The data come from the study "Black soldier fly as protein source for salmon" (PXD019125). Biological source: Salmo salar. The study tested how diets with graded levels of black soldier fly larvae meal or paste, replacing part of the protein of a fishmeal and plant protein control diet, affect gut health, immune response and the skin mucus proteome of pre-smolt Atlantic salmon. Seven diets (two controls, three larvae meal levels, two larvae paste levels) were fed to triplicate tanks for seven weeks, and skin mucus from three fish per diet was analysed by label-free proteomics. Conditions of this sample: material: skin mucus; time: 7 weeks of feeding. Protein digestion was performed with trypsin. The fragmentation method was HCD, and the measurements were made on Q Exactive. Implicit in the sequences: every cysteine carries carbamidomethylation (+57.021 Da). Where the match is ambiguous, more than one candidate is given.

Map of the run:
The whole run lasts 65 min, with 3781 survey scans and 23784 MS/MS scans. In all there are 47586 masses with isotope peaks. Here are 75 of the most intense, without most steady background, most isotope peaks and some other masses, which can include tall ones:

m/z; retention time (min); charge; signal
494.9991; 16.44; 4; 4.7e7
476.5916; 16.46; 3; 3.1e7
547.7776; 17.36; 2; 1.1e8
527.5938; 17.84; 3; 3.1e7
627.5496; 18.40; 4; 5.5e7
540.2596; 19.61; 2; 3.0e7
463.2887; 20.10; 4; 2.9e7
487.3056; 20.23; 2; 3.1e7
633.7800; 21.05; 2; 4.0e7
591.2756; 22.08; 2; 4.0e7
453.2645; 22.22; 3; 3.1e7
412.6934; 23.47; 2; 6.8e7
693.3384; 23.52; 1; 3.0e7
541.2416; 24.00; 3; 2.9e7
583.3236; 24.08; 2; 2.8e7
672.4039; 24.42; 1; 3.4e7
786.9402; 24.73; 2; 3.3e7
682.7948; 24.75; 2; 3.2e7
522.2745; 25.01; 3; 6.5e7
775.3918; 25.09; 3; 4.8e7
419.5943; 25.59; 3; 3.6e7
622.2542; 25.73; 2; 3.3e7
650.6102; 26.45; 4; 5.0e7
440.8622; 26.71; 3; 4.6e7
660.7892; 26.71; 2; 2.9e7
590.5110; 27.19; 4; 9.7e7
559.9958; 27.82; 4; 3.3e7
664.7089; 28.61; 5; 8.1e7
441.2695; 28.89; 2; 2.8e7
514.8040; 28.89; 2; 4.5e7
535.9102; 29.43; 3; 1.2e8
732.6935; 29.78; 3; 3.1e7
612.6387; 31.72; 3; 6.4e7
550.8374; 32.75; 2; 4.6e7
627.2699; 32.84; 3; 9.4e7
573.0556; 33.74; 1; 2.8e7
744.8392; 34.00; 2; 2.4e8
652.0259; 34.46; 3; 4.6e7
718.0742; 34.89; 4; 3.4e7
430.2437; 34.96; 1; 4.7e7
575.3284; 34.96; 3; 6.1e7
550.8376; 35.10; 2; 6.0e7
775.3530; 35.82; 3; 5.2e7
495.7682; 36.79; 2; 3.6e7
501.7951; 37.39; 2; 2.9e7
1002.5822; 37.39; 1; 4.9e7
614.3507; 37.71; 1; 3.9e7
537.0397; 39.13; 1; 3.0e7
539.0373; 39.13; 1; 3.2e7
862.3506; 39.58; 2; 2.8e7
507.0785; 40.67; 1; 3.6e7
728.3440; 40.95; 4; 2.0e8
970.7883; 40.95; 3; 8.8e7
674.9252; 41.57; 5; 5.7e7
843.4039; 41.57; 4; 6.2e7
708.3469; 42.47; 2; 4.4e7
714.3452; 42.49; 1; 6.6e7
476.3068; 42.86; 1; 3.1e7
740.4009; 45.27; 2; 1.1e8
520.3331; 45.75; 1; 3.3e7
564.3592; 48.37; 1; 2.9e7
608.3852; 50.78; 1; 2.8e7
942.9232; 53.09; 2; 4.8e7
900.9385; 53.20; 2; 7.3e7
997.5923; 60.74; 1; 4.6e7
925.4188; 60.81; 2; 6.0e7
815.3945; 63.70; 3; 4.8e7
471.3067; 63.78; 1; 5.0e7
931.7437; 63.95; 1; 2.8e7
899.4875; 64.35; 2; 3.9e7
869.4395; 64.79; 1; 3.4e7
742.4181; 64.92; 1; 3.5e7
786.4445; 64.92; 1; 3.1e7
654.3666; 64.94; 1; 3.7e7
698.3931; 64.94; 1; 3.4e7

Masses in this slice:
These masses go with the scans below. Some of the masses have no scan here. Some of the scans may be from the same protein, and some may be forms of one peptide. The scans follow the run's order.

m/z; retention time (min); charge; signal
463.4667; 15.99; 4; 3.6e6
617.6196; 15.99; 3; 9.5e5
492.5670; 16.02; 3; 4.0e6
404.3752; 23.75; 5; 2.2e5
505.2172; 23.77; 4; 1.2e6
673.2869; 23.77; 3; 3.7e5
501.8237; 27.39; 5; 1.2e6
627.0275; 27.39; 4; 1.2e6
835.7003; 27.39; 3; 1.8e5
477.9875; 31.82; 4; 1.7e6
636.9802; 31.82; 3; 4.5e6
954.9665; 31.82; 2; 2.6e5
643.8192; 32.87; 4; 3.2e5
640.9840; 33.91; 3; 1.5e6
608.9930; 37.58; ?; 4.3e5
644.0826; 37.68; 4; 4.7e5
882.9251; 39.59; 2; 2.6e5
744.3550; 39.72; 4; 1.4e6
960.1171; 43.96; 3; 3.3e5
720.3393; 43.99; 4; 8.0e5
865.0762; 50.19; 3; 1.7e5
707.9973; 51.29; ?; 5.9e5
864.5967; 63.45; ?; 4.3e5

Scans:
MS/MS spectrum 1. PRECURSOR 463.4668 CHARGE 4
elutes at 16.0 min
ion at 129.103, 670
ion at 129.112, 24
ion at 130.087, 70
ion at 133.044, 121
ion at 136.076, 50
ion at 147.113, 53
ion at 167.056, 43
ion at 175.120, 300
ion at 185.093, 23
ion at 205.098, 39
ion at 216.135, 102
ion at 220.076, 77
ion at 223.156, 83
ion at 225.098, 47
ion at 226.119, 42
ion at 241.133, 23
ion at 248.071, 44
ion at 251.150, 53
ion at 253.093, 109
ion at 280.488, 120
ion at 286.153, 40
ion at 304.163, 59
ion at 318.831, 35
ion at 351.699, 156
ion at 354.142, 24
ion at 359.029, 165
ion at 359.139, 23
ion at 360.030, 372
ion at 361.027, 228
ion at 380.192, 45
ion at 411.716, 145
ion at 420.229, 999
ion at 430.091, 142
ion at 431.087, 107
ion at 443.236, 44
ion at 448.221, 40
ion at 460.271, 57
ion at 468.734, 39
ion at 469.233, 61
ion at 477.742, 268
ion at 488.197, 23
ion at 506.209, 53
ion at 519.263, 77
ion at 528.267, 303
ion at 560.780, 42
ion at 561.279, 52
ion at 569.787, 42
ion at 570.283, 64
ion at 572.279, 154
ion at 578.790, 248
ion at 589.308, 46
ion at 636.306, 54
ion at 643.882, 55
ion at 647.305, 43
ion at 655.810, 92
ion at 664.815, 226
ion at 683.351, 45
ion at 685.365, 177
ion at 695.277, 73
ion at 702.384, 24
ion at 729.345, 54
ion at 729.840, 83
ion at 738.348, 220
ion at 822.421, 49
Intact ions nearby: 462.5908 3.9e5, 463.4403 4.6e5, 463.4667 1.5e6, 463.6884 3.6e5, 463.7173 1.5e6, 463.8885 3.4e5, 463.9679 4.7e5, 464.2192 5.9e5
Rank 1: CSKFGDTTDHIERER
ID confidence: 99%
Fragment annotation: 129.112 -> R immonium, 133.044 -> a1, 175.120 -> y1, 205.098 -> int FG, 216.135 -> int SK, 220.076 -> a2, 223.156 -> int HI-28, 225.098 -> int DH-28, 248.071 -> b2, 251.150 -> int HI, 253.093 -> int DH, 280.488 -> y6^3+, 286.153 -> y2-18, 304.163 -> y2, 318.831 -> y7^3+, 351.699 -> y5^2+, 354.142 -> int TDH, 359.139 -> b3-17, 380.192 -> int HIE, 411.716 -> y6-17^2+, 420.229 -> y6^2+, 443.236 -> y3-17, 448.221 -> int KFGD, 468.734 -> y7-18^2+, 469.233 -> y7-17^2+, 477.742 -> y7^2+, 506.209 -> b4-17, 519.263 -> y8-18^2+, 528.267 -> y8^2+, 569.787 -> y9-18^2+, 572.279 -> y4-17, 578.790 -> y9^2+, 589.308 -> y4, 636.306 -> y10^2+, 655.810 -> y11-18^2+, 664.815 -> y11^2+, 685.365 -> y5-17, 695.277 -> b6, 702.384 -> y5, 729.345 -> y12-18^2+, 729.840 -> y12-17^2+, 738.348 -> y12^2+, 822.421 -> y6-17

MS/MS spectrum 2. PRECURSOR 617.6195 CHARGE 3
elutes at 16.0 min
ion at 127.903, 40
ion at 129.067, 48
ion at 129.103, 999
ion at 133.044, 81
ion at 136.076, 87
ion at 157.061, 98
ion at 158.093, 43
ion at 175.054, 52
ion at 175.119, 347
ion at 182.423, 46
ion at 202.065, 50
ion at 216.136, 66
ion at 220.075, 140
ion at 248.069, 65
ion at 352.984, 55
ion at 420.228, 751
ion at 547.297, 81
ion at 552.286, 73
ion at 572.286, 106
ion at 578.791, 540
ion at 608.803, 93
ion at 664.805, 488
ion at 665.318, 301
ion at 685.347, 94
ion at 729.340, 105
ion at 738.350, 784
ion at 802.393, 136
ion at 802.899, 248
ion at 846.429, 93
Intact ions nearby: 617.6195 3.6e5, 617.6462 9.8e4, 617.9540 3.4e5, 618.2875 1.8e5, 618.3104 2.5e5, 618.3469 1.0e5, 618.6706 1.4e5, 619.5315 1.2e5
Same neutral mass as scan 1, at another charge and at about the same time. Recurring here: scan 1's b2, y1, y6^2+, y9^2+, y11^2+ and y12^2+.
Rank 1: CSKFGDTTDHIERER
ID confidence: 90%
Fragment annotation: 133.044 -> a1, 158.093 -> y1-17, 175.119 -> y1, 216.136 -> int SK, 220.075 -> a2, 248.069 -> b2, 420.228 -> y6^2+, 572.286 -> y4-17, 578.791 -> y9^2+, 664.805 -> y11^2+, 729.340 -> y12-18^2+, 738.350 -> y12^2+, 802.393 -> y13^2+, 802.899 -> y13^2+ 13C

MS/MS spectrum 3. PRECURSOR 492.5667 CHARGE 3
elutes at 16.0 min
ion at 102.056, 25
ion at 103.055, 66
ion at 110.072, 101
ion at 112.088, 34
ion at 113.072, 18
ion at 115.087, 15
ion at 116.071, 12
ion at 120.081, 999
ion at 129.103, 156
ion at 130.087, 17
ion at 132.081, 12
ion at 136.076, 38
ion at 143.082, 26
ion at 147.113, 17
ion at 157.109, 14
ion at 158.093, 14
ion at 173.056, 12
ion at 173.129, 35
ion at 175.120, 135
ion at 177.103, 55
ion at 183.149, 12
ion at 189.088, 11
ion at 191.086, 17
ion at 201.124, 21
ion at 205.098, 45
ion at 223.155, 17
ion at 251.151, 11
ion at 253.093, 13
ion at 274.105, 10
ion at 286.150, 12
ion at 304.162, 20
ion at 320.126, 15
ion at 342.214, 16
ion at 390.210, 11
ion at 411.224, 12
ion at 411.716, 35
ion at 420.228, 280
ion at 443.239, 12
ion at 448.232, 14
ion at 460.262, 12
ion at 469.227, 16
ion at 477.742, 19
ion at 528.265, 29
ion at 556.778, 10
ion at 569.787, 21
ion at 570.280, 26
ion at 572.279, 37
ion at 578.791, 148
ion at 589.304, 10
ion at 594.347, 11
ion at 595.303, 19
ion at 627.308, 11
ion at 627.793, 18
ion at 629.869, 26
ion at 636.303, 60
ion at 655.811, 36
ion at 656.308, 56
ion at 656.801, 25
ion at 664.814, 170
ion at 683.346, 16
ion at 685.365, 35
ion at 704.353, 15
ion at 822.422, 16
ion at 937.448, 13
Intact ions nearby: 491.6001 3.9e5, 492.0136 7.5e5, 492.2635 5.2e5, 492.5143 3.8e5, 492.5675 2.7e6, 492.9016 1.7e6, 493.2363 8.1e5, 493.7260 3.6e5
Against scan 2, this peptide measures about 375.16 Da lighter. Recurring here: scan 2's y1, y6^2+, y9^2+ and y11^2+.
Rank 1: FGDTTDHIERER
ID confidence: 99%
Fragment annotation: 102.056 -> E immonium, 110.072 -> H immonium, 112.088 -> R-17 immonium, 120.081 -> F immonium, 157.109 -> y1-18, 158.093 -> y1-17, 173.056 -> int GD, 175.120 -> y1, 177.103 -> a2, 205.098 -> b2, 223.155 -> int HI-28, 251.151 -> int HI, 253.093 -> int DH, 274.105 -> int GDT, 286.150 -> y2-18, 304.162 -> y2, 320.126 -> b3, 411.224 -> y6-18^2+, 411.716 -> y6-17^2+, 420.228 -> y6^2+, 443.239 -> y3-17, 460.262 -> y3, 469.227 -> y7-17^2+, 477.742 -> y7^2+, 528.265 -> y8^2+, 569.787 -> y9-18^2+, 570.280 -> y9-17^2+, 572.279 -> y4-17, 578.791 -> y9^2+, 589.304 -> y4, 627.793 -> y10-17^2+, 636.303 -> y10^2+, 655.811 -> y11-18^2+, 656.308 -> y11-17^2+, 664.814 -> y11^2+, 685.365 -> y5-17, 822.422 -> y6-17, 937.448 -> y7-17

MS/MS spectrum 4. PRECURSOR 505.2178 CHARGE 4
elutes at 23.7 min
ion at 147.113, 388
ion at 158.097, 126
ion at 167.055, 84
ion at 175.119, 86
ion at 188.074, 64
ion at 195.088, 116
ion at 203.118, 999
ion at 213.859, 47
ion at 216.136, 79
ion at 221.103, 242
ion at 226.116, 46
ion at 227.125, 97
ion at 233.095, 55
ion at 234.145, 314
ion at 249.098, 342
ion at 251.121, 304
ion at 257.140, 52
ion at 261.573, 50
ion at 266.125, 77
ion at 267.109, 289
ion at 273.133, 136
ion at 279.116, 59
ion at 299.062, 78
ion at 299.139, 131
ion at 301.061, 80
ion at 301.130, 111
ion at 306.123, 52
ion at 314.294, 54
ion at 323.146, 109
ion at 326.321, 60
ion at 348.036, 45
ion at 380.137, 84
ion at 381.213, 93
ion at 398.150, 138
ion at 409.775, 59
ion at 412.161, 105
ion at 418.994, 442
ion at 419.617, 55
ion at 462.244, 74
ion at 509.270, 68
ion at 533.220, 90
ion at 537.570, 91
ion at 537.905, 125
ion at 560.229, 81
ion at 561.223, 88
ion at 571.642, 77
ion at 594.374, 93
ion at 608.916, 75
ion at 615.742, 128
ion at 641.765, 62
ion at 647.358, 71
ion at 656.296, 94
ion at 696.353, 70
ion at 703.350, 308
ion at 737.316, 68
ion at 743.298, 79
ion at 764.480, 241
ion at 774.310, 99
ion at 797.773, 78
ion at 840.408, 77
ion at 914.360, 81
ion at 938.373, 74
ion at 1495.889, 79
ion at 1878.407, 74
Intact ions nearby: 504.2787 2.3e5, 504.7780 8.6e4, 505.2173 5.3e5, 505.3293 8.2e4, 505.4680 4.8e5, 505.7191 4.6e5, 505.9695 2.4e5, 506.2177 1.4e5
Rank 1: FMEHYYCFHGHQFSK
ID confidence: 99%
Fragment annotation: 147.113 -> y1, 216.136 -> y2-18, 234.145 -> y2, 251.121 -> a2, 279.116 -> b2, 323.146 -> int GHQ, 380.137 -> int MEH-18, 381.213 -> y3, 398.150 -> int MEH, 509.270 -> y4, 537.570 -> y12^3+, 537.905 -> y12^3+ 13C, 703.350 -> y6, 737.316 -> y11^2+, 840.408 -> y7

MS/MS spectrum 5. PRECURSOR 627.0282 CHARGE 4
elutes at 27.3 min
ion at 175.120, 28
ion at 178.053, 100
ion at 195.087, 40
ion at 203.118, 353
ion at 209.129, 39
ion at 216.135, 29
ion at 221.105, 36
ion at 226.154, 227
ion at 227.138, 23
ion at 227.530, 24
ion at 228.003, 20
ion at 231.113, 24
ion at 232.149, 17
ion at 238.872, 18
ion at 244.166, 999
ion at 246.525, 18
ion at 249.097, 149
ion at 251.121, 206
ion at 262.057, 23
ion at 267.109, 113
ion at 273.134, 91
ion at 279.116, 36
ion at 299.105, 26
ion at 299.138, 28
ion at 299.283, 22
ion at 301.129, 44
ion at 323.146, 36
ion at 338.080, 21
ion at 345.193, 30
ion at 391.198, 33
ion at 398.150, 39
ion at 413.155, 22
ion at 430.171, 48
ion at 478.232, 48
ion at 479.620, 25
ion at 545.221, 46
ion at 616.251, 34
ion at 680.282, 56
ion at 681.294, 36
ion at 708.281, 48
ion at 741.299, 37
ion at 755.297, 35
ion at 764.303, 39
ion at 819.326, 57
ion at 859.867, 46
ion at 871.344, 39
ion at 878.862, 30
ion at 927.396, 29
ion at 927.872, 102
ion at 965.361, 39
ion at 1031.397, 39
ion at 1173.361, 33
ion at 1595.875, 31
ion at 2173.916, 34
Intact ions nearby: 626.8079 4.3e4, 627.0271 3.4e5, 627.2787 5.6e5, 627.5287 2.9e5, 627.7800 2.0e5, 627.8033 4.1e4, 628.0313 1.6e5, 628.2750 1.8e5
Rank 1: FMEHYYCFHGHQFSKFDPK
ID confidence: 90%
Fragment annotation: 195.087 -> int HG, 216.135 -> int SK, 226.154 -> y2-18, 227.138 -> y2-17, 244.166 -> y2, 249.097 -> int EH-18, 251.121 -> a2, 267.109 -> int EH, 273.134 -> int HY-28, 279.116 -> b2, 301.129 -> int HY, 323.146 -> int GHQ, 391.198 -> int KFD, 398.150 -> int MEH, 430.171 -> int EHY, 478.232 -> int SKFD, 545.221 -> b4, 680.282 -> a5, 708.281 -> b5, 755.297 -> b11^2+, 819.326 -> b12^2+, 871.344 -> b6

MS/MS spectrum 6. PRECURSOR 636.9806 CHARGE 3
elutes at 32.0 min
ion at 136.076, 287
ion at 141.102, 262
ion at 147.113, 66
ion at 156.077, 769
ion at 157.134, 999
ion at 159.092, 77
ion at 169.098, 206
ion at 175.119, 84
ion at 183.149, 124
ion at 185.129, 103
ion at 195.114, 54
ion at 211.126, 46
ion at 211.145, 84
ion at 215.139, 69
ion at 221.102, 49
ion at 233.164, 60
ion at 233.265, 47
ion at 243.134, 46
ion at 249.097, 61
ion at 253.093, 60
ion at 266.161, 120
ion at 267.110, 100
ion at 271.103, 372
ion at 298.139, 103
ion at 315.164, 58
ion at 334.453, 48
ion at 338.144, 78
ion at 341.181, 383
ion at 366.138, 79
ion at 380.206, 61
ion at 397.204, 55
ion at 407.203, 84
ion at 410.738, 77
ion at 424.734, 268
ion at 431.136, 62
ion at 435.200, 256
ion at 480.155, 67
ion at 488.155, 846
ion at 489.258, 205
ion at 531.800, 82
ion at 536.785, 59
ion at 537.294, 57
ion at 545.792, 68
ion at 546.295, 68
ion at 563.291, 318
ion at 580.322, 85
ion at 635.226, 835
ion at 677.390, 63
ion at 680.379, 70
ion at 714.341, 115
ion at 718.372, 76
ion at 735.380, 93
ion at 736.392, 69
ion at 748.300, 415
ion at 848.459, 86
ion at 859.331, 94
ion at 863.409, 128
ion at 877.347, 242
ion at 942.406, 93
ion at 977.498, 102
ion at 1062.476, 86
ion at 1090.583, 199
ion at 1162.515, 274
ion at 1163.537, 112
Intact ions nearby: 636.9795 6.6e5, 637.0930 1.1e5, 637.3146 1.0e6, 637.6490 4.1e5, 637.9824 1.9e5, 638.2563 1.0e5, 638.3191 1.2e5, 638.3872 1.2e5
Rank 1: AIPAEHKTALELFGCDH
ID confidence: 99%
Fragment annotation: 141.102 -> int PA-28, 156.077 -> y1, 157.134 -> a2, 169.098 -> int PA, 183.149 -> int IP-28, 185.129 -> b2, 211.145 -> int IP, 215.139 -> int LE-28, 243.134 -> int LE, 249.097 -> int EH-18, 253.093 -> y2-18, 266.161 -> int HK, 267.110 -> int EH, 271.103 -> y2, 298.139 -> int PAE, 338.144 -> int AEH, 424.734 -> b8^2+, 431.136 -> y3, 435.200 -> int PAEH, 480.155 -> int FGCD, 488.155 -> y4, 563.291 -> int PAEHK, 635.226 -> y5, 714.341 -> y12^2+, 748.300 -> y6, 848.459 -> b8, 859.331 -> y7-18, 877.347 -> y7, 1162.515 -> y10

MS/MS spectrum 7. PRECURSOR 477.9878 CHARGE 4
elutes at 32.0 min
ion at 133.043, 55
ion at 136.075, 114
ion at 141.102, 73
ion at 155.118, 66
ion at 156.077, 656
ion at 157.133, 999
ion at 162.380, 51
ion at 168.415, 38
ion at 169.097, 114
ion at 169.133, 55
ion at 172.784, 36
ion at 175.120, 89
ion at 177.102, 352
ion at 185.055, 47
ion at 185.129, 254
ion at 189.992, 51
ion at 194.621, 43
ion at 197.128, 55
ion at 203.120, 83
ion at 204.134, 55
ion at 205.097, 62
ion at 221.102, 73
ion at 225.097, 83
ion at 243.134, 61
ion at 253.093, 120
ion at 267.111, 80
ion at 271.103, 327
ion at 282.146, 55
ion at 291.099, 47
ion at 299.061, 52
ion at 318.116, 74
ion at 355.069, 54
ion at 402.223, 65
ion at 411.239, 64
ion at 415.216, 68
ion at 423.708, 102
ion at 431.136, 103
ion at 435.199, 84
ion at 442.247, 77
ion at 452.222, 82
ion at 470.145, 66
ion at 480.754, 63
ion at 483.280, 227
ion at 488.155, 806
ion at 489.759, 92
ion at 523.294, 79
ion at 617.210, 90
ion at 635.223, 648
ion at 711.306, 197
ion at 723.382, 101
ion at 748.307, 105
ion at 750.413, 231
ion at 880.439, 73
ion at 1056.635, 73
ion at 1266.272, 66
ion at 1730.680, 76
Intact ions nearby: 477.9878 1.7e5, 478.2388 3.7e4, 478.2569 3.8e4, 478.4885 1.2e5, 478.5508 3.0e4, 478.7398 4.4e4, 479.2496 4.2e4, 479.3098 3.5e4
The same neutral mass as scan 6, at another charge and at about the same time. Shared peaks include scan 6's b2, y1, y2, y3, y4, y5 and y6.
Rank 1: AIPAEHKTALELFGCDH
ID confidence: 90%
Fragment annotation: 133.043 -> C(cam) immonium, 141.102 -> int PA-28, 156.077 -> y1, 157.133 -> a2, 169.097 -> int PA, 177.102 -> int FG-28, 185.129 -> b2, 205.097 -> int FG, 243.134 -> int LE, 253.093 -> y2-18, 267.111 -> int EH, 271.103 -> y2, 318.116 -> y5^2+, 415.216 -> int TALE, 431.136 -> y3, 435.199 -> int PAEH, 470.145 -> y4-18, 488.155 -> y4, 617.210 -> y5-18, 635.223 -> y5, 748.307 -> y6

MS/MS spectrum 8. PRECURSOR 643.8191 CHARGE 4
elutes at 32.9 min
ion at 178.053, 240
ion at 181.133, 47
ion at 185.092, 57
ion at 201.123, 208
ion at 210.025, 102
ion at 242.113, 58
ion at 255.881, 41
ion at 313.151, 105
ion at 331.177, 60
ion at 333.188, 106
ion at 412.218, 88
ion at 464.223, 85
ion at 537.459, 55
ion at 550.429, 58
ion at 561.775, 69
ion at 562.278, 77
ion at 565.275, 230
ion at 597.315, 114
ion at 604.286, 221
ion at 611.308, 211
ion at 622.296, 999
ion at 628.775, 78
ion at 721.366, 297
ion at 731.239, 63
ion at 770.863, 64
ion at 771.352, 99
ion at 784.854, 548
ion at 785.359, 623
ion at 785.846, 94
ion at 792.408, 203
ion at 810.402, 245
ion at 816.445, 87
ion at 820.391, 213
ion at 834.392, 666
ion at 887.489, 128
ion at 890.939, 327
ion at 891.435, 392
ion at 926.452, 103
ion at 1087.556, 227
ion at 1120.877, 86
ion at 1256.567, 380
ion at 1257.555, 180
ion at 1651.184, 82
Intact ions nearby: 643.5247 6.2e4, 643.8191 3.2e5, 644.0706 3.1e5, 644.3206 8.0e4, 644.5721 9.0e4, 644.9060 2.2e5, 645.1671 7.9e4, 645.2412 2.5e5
Rank 1: TTEDPGRSAGFHPSGAVLAVGTMTGR
ID confidence: 90%
Fragment annotation: 185.092 -> b2-18, 242.113 -> int PSG, 313.151 -> int PSGA, 333.188 -> y3, 412.218 -> int PSGAV, 464.223 -> y4, 565.275 -> y5, 604.286 -> y6-18, 622.296 -> y6, 721.366 -> y7, 784.854 -> b16^2+, 785.359 -> b16^2+ 13C, 792.408 -> y8, 834.392 -> b17^2+, 890.939 -> b18^2+, 891.435 -> b18^2+ 13C, 926.452 -> b19^2+, 1256.567 -> b12

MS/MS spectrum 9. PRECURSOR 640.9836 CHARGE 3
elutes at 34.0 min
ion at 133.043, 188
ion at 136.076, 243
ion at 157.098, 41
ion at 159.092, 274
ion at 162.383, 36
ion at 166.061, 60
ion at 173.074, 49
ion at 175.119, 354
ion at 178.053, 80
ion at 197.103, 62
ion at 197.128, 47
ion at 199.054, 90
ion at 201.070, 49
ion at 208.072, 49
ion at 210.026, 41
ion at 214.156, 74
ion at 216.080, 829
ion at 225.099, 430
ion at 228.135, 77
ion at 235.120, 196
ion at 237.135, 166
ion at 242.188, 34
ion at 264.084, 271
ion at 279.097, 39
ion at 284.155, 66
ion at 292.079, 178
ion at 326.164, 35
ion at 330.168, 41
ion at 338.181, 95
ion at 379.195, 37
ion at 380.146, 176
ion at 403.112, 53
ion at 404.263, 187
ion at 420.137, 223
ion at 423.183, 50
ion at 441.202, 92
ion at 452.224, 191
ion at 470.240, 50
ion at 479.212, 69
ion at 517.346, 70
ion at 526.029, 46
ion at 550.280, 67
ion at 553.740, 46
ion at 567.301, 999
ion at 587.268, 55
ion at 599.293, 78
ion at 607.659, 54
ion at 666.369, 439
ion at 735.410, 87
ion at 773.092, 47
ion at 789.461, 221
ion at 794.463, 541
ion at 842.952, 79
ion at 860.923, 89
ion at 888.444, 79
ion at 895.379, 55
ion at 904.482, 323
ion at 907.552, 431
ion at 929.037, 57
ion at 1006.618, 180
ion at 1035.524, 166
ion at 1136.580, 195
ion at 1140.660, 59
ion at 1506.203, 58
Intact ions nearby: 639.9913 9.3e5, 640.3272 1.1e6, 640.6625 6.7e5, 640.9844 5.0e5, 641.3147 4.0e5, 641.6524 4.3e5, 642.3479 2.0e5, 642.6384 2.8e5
Rank 1: SHLNFWTMDGNTLTKR
ID confidence: 99%
Fragment annotation: 159.092 -> W immonium, 175.119 -> y1, 197.103 -> a2, 225.099 -> b2, 338.181 -> b3, 404.263 -> y3, 452.224 -> b4, 517.346 -> y4, 599.293 -> b5, 789.461 -> y7, 904.482 -> y8, 1035.524 -> y9, 1136.580 -> y10
Likely co-fragmented peptide: CMQLTDYVIKVPHSAR (3+, m/z 639.99): 292.079 -> b2, 420.137 -> b3, 567.301 -> y5, 666.369 -> y6, 794.463 -> y7, 907.552 -> y8, 1006.618 -> y9

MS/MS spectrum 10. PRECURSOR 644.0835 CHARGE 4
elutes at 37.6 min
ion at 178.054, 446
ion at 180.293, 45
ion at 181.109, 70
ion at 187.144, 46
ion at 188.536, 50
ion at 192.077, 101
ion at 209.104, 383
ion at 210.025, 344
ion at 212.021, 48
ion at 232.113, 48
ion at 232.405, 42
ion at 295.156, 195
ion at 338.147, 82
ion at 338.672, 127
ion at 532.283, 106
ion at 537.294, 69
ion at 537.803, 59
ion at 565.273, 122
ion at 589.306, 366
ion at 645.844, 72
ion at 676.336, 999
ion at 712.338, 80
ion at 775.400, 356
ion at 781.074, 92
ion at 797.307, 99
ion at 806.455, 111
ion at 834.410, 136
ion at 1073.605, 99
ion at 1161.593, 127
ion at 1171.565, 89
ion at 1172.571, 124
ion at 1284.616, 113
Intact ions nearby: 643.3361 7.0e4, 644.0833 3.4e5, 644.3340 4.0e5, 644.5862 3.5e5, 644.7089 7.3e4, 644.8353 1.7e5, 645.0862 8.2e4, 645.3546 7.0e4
Rank 1: AHEGGIFSLCVLKDGTLVSGGGKDR
ID confidence: 90%
Fragment annotation: 181.109 -> a2, 209.104 -> b2, 295.156 -> y6^2+, 338.147 -> b3, 338.672 -> y7^2+, 532.283 -> y5, 565.273 -> b6, 589.306 -> y6, 676.336 -> y7, 712.338 -> b7, 775.400 -> y8, 834.410 -> b16-18^2+, 1161.593 -> y12, 1171.565 -> b11, 1172.571 -> b11 13C

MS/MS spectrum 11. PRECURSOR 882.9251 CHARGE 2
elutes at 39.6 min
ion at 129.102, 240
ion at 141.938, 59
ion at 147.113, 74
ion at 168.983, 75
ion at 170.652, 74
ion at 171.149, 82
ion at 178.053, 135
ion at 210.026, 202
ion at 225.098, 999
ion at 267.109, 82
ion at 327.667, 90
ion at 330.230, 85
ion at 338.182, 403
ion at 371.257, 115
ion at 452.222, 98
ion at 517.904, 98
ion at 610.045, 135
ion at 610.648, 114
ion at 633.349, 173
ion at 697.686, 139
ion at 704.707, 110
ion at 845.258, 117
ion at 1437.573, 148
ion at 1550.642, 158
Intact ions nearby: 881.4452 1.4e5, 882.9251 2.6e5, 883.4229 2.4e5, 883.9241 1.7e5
Compared with scan 9, the neutral mass is about 156.09 Da lighter. Recurring here: scan 9's b2, b3 and b4.
Rank 1: SHLNFWTMDGNTLTK
ID confidence: 90%
Fragment annotation: 129.102 -> y1-18, 147.113 -> y1, 225.098 -> b2, 338.182 -> b3, 452.222 -> b4, 633.349 -> y6

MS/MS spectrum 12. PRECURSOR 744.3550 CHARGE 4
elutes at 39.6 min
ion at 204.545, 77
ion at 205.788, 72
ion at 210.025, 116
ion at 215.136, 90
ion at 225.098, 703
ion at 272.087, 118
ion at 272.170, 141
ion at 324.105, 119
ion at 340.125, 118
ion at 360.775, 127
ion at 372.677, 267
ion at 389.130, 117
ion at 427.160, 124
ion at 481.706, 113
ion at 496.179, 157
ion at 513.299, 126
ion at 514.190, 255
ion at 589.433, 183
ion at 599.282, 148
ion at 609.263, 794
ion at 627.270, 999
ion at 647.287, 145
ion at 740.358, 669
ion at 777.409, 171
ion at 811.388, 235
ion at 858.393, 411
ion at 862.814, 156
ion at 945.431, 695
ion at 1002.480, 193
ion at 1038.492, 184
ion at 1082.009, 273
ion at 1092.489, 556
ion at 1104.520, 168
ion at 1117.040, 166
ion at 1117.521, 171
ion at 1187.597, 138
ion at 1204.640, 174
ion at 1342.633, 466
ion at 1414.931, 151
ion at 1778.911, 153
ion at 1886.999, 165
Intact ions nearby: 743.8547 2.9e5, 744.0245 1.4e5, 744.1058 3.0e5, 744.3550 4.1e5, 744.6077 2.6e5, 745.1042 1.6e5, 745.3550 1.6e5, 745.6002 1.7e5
Rank 1: SHDSSLLASADDFGKVHLFSNPCSQPR picked at isotope +2
ID confidence: 99%
Fragment annotation: 225.098 -> b2, 272.170 -> y2, 340.125 -> b3, 372.677 -> y6^2+, 389.130 -> int SADD, 427.160 -> b4, 496.179 -> b5-18, 514.190 -> b5, 599.282 -> a6, 609.263 -> b6-18, 627.270 -> b6, 647.287 -> y5, 740.358 -> b7, 811.388 -> b8, 858.393 -> y7, 945.431 -> y8, 1002.480 -> y17^2+, 1092.489 -> y9, 1117.040 -> y20^2+, 1342.633 -> y11

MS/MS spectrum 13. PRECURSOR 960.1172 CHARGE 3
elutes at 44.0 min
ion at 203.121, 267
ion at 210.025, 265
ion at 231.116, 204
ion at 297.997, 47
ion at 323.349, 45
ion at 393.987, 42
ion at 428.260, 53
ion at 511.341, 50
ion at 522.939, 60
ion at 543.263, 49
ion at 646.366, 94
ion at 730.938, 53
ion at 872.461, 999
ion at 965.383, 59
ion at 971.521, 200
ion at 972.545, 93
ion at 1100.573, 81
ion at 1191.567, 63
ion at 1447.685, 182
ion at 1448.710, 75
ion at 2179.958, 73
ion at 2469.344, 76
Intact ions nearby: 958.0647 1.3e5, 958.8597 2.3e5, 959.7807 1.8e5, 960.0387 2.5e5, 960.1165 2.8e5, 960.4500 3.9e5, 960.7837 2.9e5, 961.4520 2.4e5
Rank 1: MVLWDHDYNKQSEMEVPEAFGPVR picked at isotope +1
ID confidence: 90%
Fragment annotation: 203.121 -> a2, 231.116 -> b2, 428.260 -> y4, 646.366 -> y6, 872.461 -> y8, 971.521 -> y9, 1100.573 -> y10, 1447.685 -> y13

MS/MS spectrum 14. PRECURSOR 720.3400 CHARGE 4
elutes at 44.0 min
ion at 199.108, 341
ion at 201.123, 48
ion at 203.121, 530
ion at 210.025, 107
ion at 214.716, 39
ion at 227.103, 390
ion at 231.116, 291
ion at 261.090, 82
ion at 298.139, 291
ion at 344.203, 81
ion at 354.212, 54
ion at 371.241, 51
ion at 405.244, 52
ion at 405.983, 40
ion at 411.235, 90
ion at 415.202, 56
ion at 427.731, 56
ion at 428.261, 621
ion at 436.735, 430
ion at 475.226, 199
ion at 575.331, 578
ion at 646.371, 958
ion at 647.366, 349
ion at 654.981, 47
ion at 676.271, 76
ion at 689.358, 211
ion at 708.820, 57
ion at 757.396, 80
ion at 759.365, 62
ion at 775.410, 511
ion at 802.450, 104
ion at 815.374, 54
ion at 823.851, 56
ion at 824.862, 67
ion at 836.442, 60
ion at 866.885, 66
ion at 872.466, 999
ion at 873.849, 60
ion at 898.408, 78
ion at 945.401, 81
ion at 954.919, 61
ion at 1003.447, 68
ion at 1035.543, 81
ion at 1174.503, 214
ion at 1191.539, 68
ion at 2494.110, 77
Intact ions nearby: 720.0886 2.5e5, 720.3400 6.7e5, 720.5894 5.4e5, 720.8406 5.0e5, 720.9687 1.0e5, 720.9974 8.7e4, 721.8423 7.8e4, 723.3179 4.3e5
Rank 1: MVLWDHDYNKQSEMEVPEAFGPVR picked at isotope +1
ID confidence: 90%
Fragment annotation: 199.108 -> int PE-28, 203.121 -> a2, 227.103 -> int PE, 231.116 -> b2, 261.090 -> int EM, 298.139 -> int PEA, 344.203 -> b3, 354.212 -> y3-17, 371.241 -> y3, 411.235 -> y4-17, 427.731 -> y8-18^2+, 428.261 -> y4, 436.735 -> y8^2+, 575.331 -> y5, 646.371 -> y6, 757.396 -> y7-18, 775.410 -> y7, 872.466 -> y8, 945.401 -> b15-17^2+, 1003.447 -> b16^2+, 1174.503 -> b9

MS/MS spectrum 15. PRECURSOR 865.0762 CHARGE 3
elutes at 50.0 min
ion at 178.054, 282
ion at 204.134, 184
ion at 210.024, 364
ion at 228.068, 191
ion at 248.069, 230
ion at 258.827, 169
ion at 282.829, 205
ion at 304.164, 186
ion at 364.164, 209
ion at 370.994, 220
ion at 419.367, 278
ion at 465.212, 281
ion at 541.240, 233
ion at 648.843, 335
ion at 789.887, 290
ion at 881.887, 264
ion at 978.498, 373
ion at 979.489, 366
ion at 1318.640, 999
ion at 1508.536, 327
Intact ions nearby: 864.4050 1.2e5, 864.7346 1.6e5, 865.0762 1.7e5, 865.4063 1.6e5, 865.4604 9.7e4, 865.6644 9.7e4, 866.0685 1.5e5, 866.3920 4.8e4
Rank 1: CSNDSVLAAAFHPMDANLIVTCGK picked at isotope +2
ID confidence: 60%
Lower-ranked matches: something else (40%)
Fragment annotation: 204.134 -> y2, 248.069 -> b2, 364.164 -> y3, 465.212 -> y4, 1318.640 -> y12

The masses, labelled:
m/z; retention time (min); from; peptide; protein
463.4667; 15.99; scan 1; CSKFGDTTDHIERER; hpxa
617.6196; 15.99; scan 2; CSKFGDTTDHIERER; hpxa
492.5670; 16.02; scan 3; FGDTTDHIERER; hpxa
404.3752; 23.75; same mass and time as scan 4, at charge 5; FMEHYYCFHGHQFSK; hpxa
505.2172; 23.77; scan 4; FMEHYYCFHGHQFSK; hpxa
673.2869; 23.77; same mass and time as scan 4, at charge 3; FMEHYYCFHGHQFSK; hpxa
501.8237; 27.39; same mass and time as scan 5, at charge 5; FMEHYYCFHGHQFSKFDPK; hpxa
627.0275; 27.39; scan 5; FMEHYYCFHGHQFSKFDPK; hpxa
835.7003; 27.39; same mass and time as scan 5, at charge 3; FMEHYYCFHGHQFSKFDPK; hpxa
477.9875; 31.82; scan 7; AIPAEHKTALELFGCDH; hpxa
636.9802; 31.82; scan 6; AIPAEHKTALELFGCDH; hpxa
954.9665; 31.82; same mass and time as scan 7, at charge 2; AIPAEHKTALELFGCDH; hpxa
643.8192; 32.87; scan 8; TTEDPGRSAGFHPSGAVLAVGTMTGR; a variant or close relative of Echinoderm microtubule-associated protein-like 2 isoform X1 (A0A1S3SZ19)
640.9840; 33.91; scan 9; SHLNFWTMDGNTLTKR; Echinoderm microtubule-associated protein-like 2 isoform X1 (A0A1S3SZ19)
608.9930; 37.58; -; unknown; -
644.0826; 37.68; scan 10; AHEGGIFSLCVLKDGTLVSGGGKDR; Echinoderm microtubule-associated protein-like 2 isoform X1 (A0A1S3SZ19)
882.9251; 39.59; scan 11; SHLNFWTMDGNTLTK; Echinoderm microtubule-associated protein-like 2 isoform X1 (A0A1S3SZ19)
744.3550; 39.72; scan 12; SHDSSLLASADDFGKVHLFSNPCSQPR picked at isotope +2; Echinoderm microtubule-associated protein-like 2 isoform X1 (A0A1S3SZ19)
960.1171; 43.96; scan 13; MVLWDHDYNKQSEMEVPEAFGPVR picked at isotope +1; Echinoderm microtubule-associated protein-like 2 isoform X1 (A0A1S3SZ19)
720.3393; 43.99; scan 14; MVLWDHDYNKQSEMEVPEAFGPVR picked at isotope +1; Echinoderm microtubule-associated protein-like 2 isoform X1 (A0A1S3SZ19)
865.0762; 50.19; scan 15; CSNDSVLAAAFHPMDANLIVTCGK picked at isotope +2 (uncertain); a variant or close relative of Echinoderm microtubule-associated protein-like 2 isoform X1 (A0A1S3SZ19), if the peptide is right
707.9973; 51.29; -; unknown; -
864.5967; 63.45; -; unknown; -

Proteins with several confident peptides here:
- Scans 1, 2, 3, 4, 5, 6 and 7: 5 peptides of Hemopexin (hpxa, A0A1S3PQV6). These scans cover residues 207-225, 244-258 and 432-448 of its 448 residues.
- Scans 8, 9, 10, 11, 12, 13 and 14: 6 peptides of Echinoderm microtubule-associated protein-like 2 isoform X1 (LOC106612693, A0A1S3SZ19) or of its close relatives. Scan 15 may belong here too.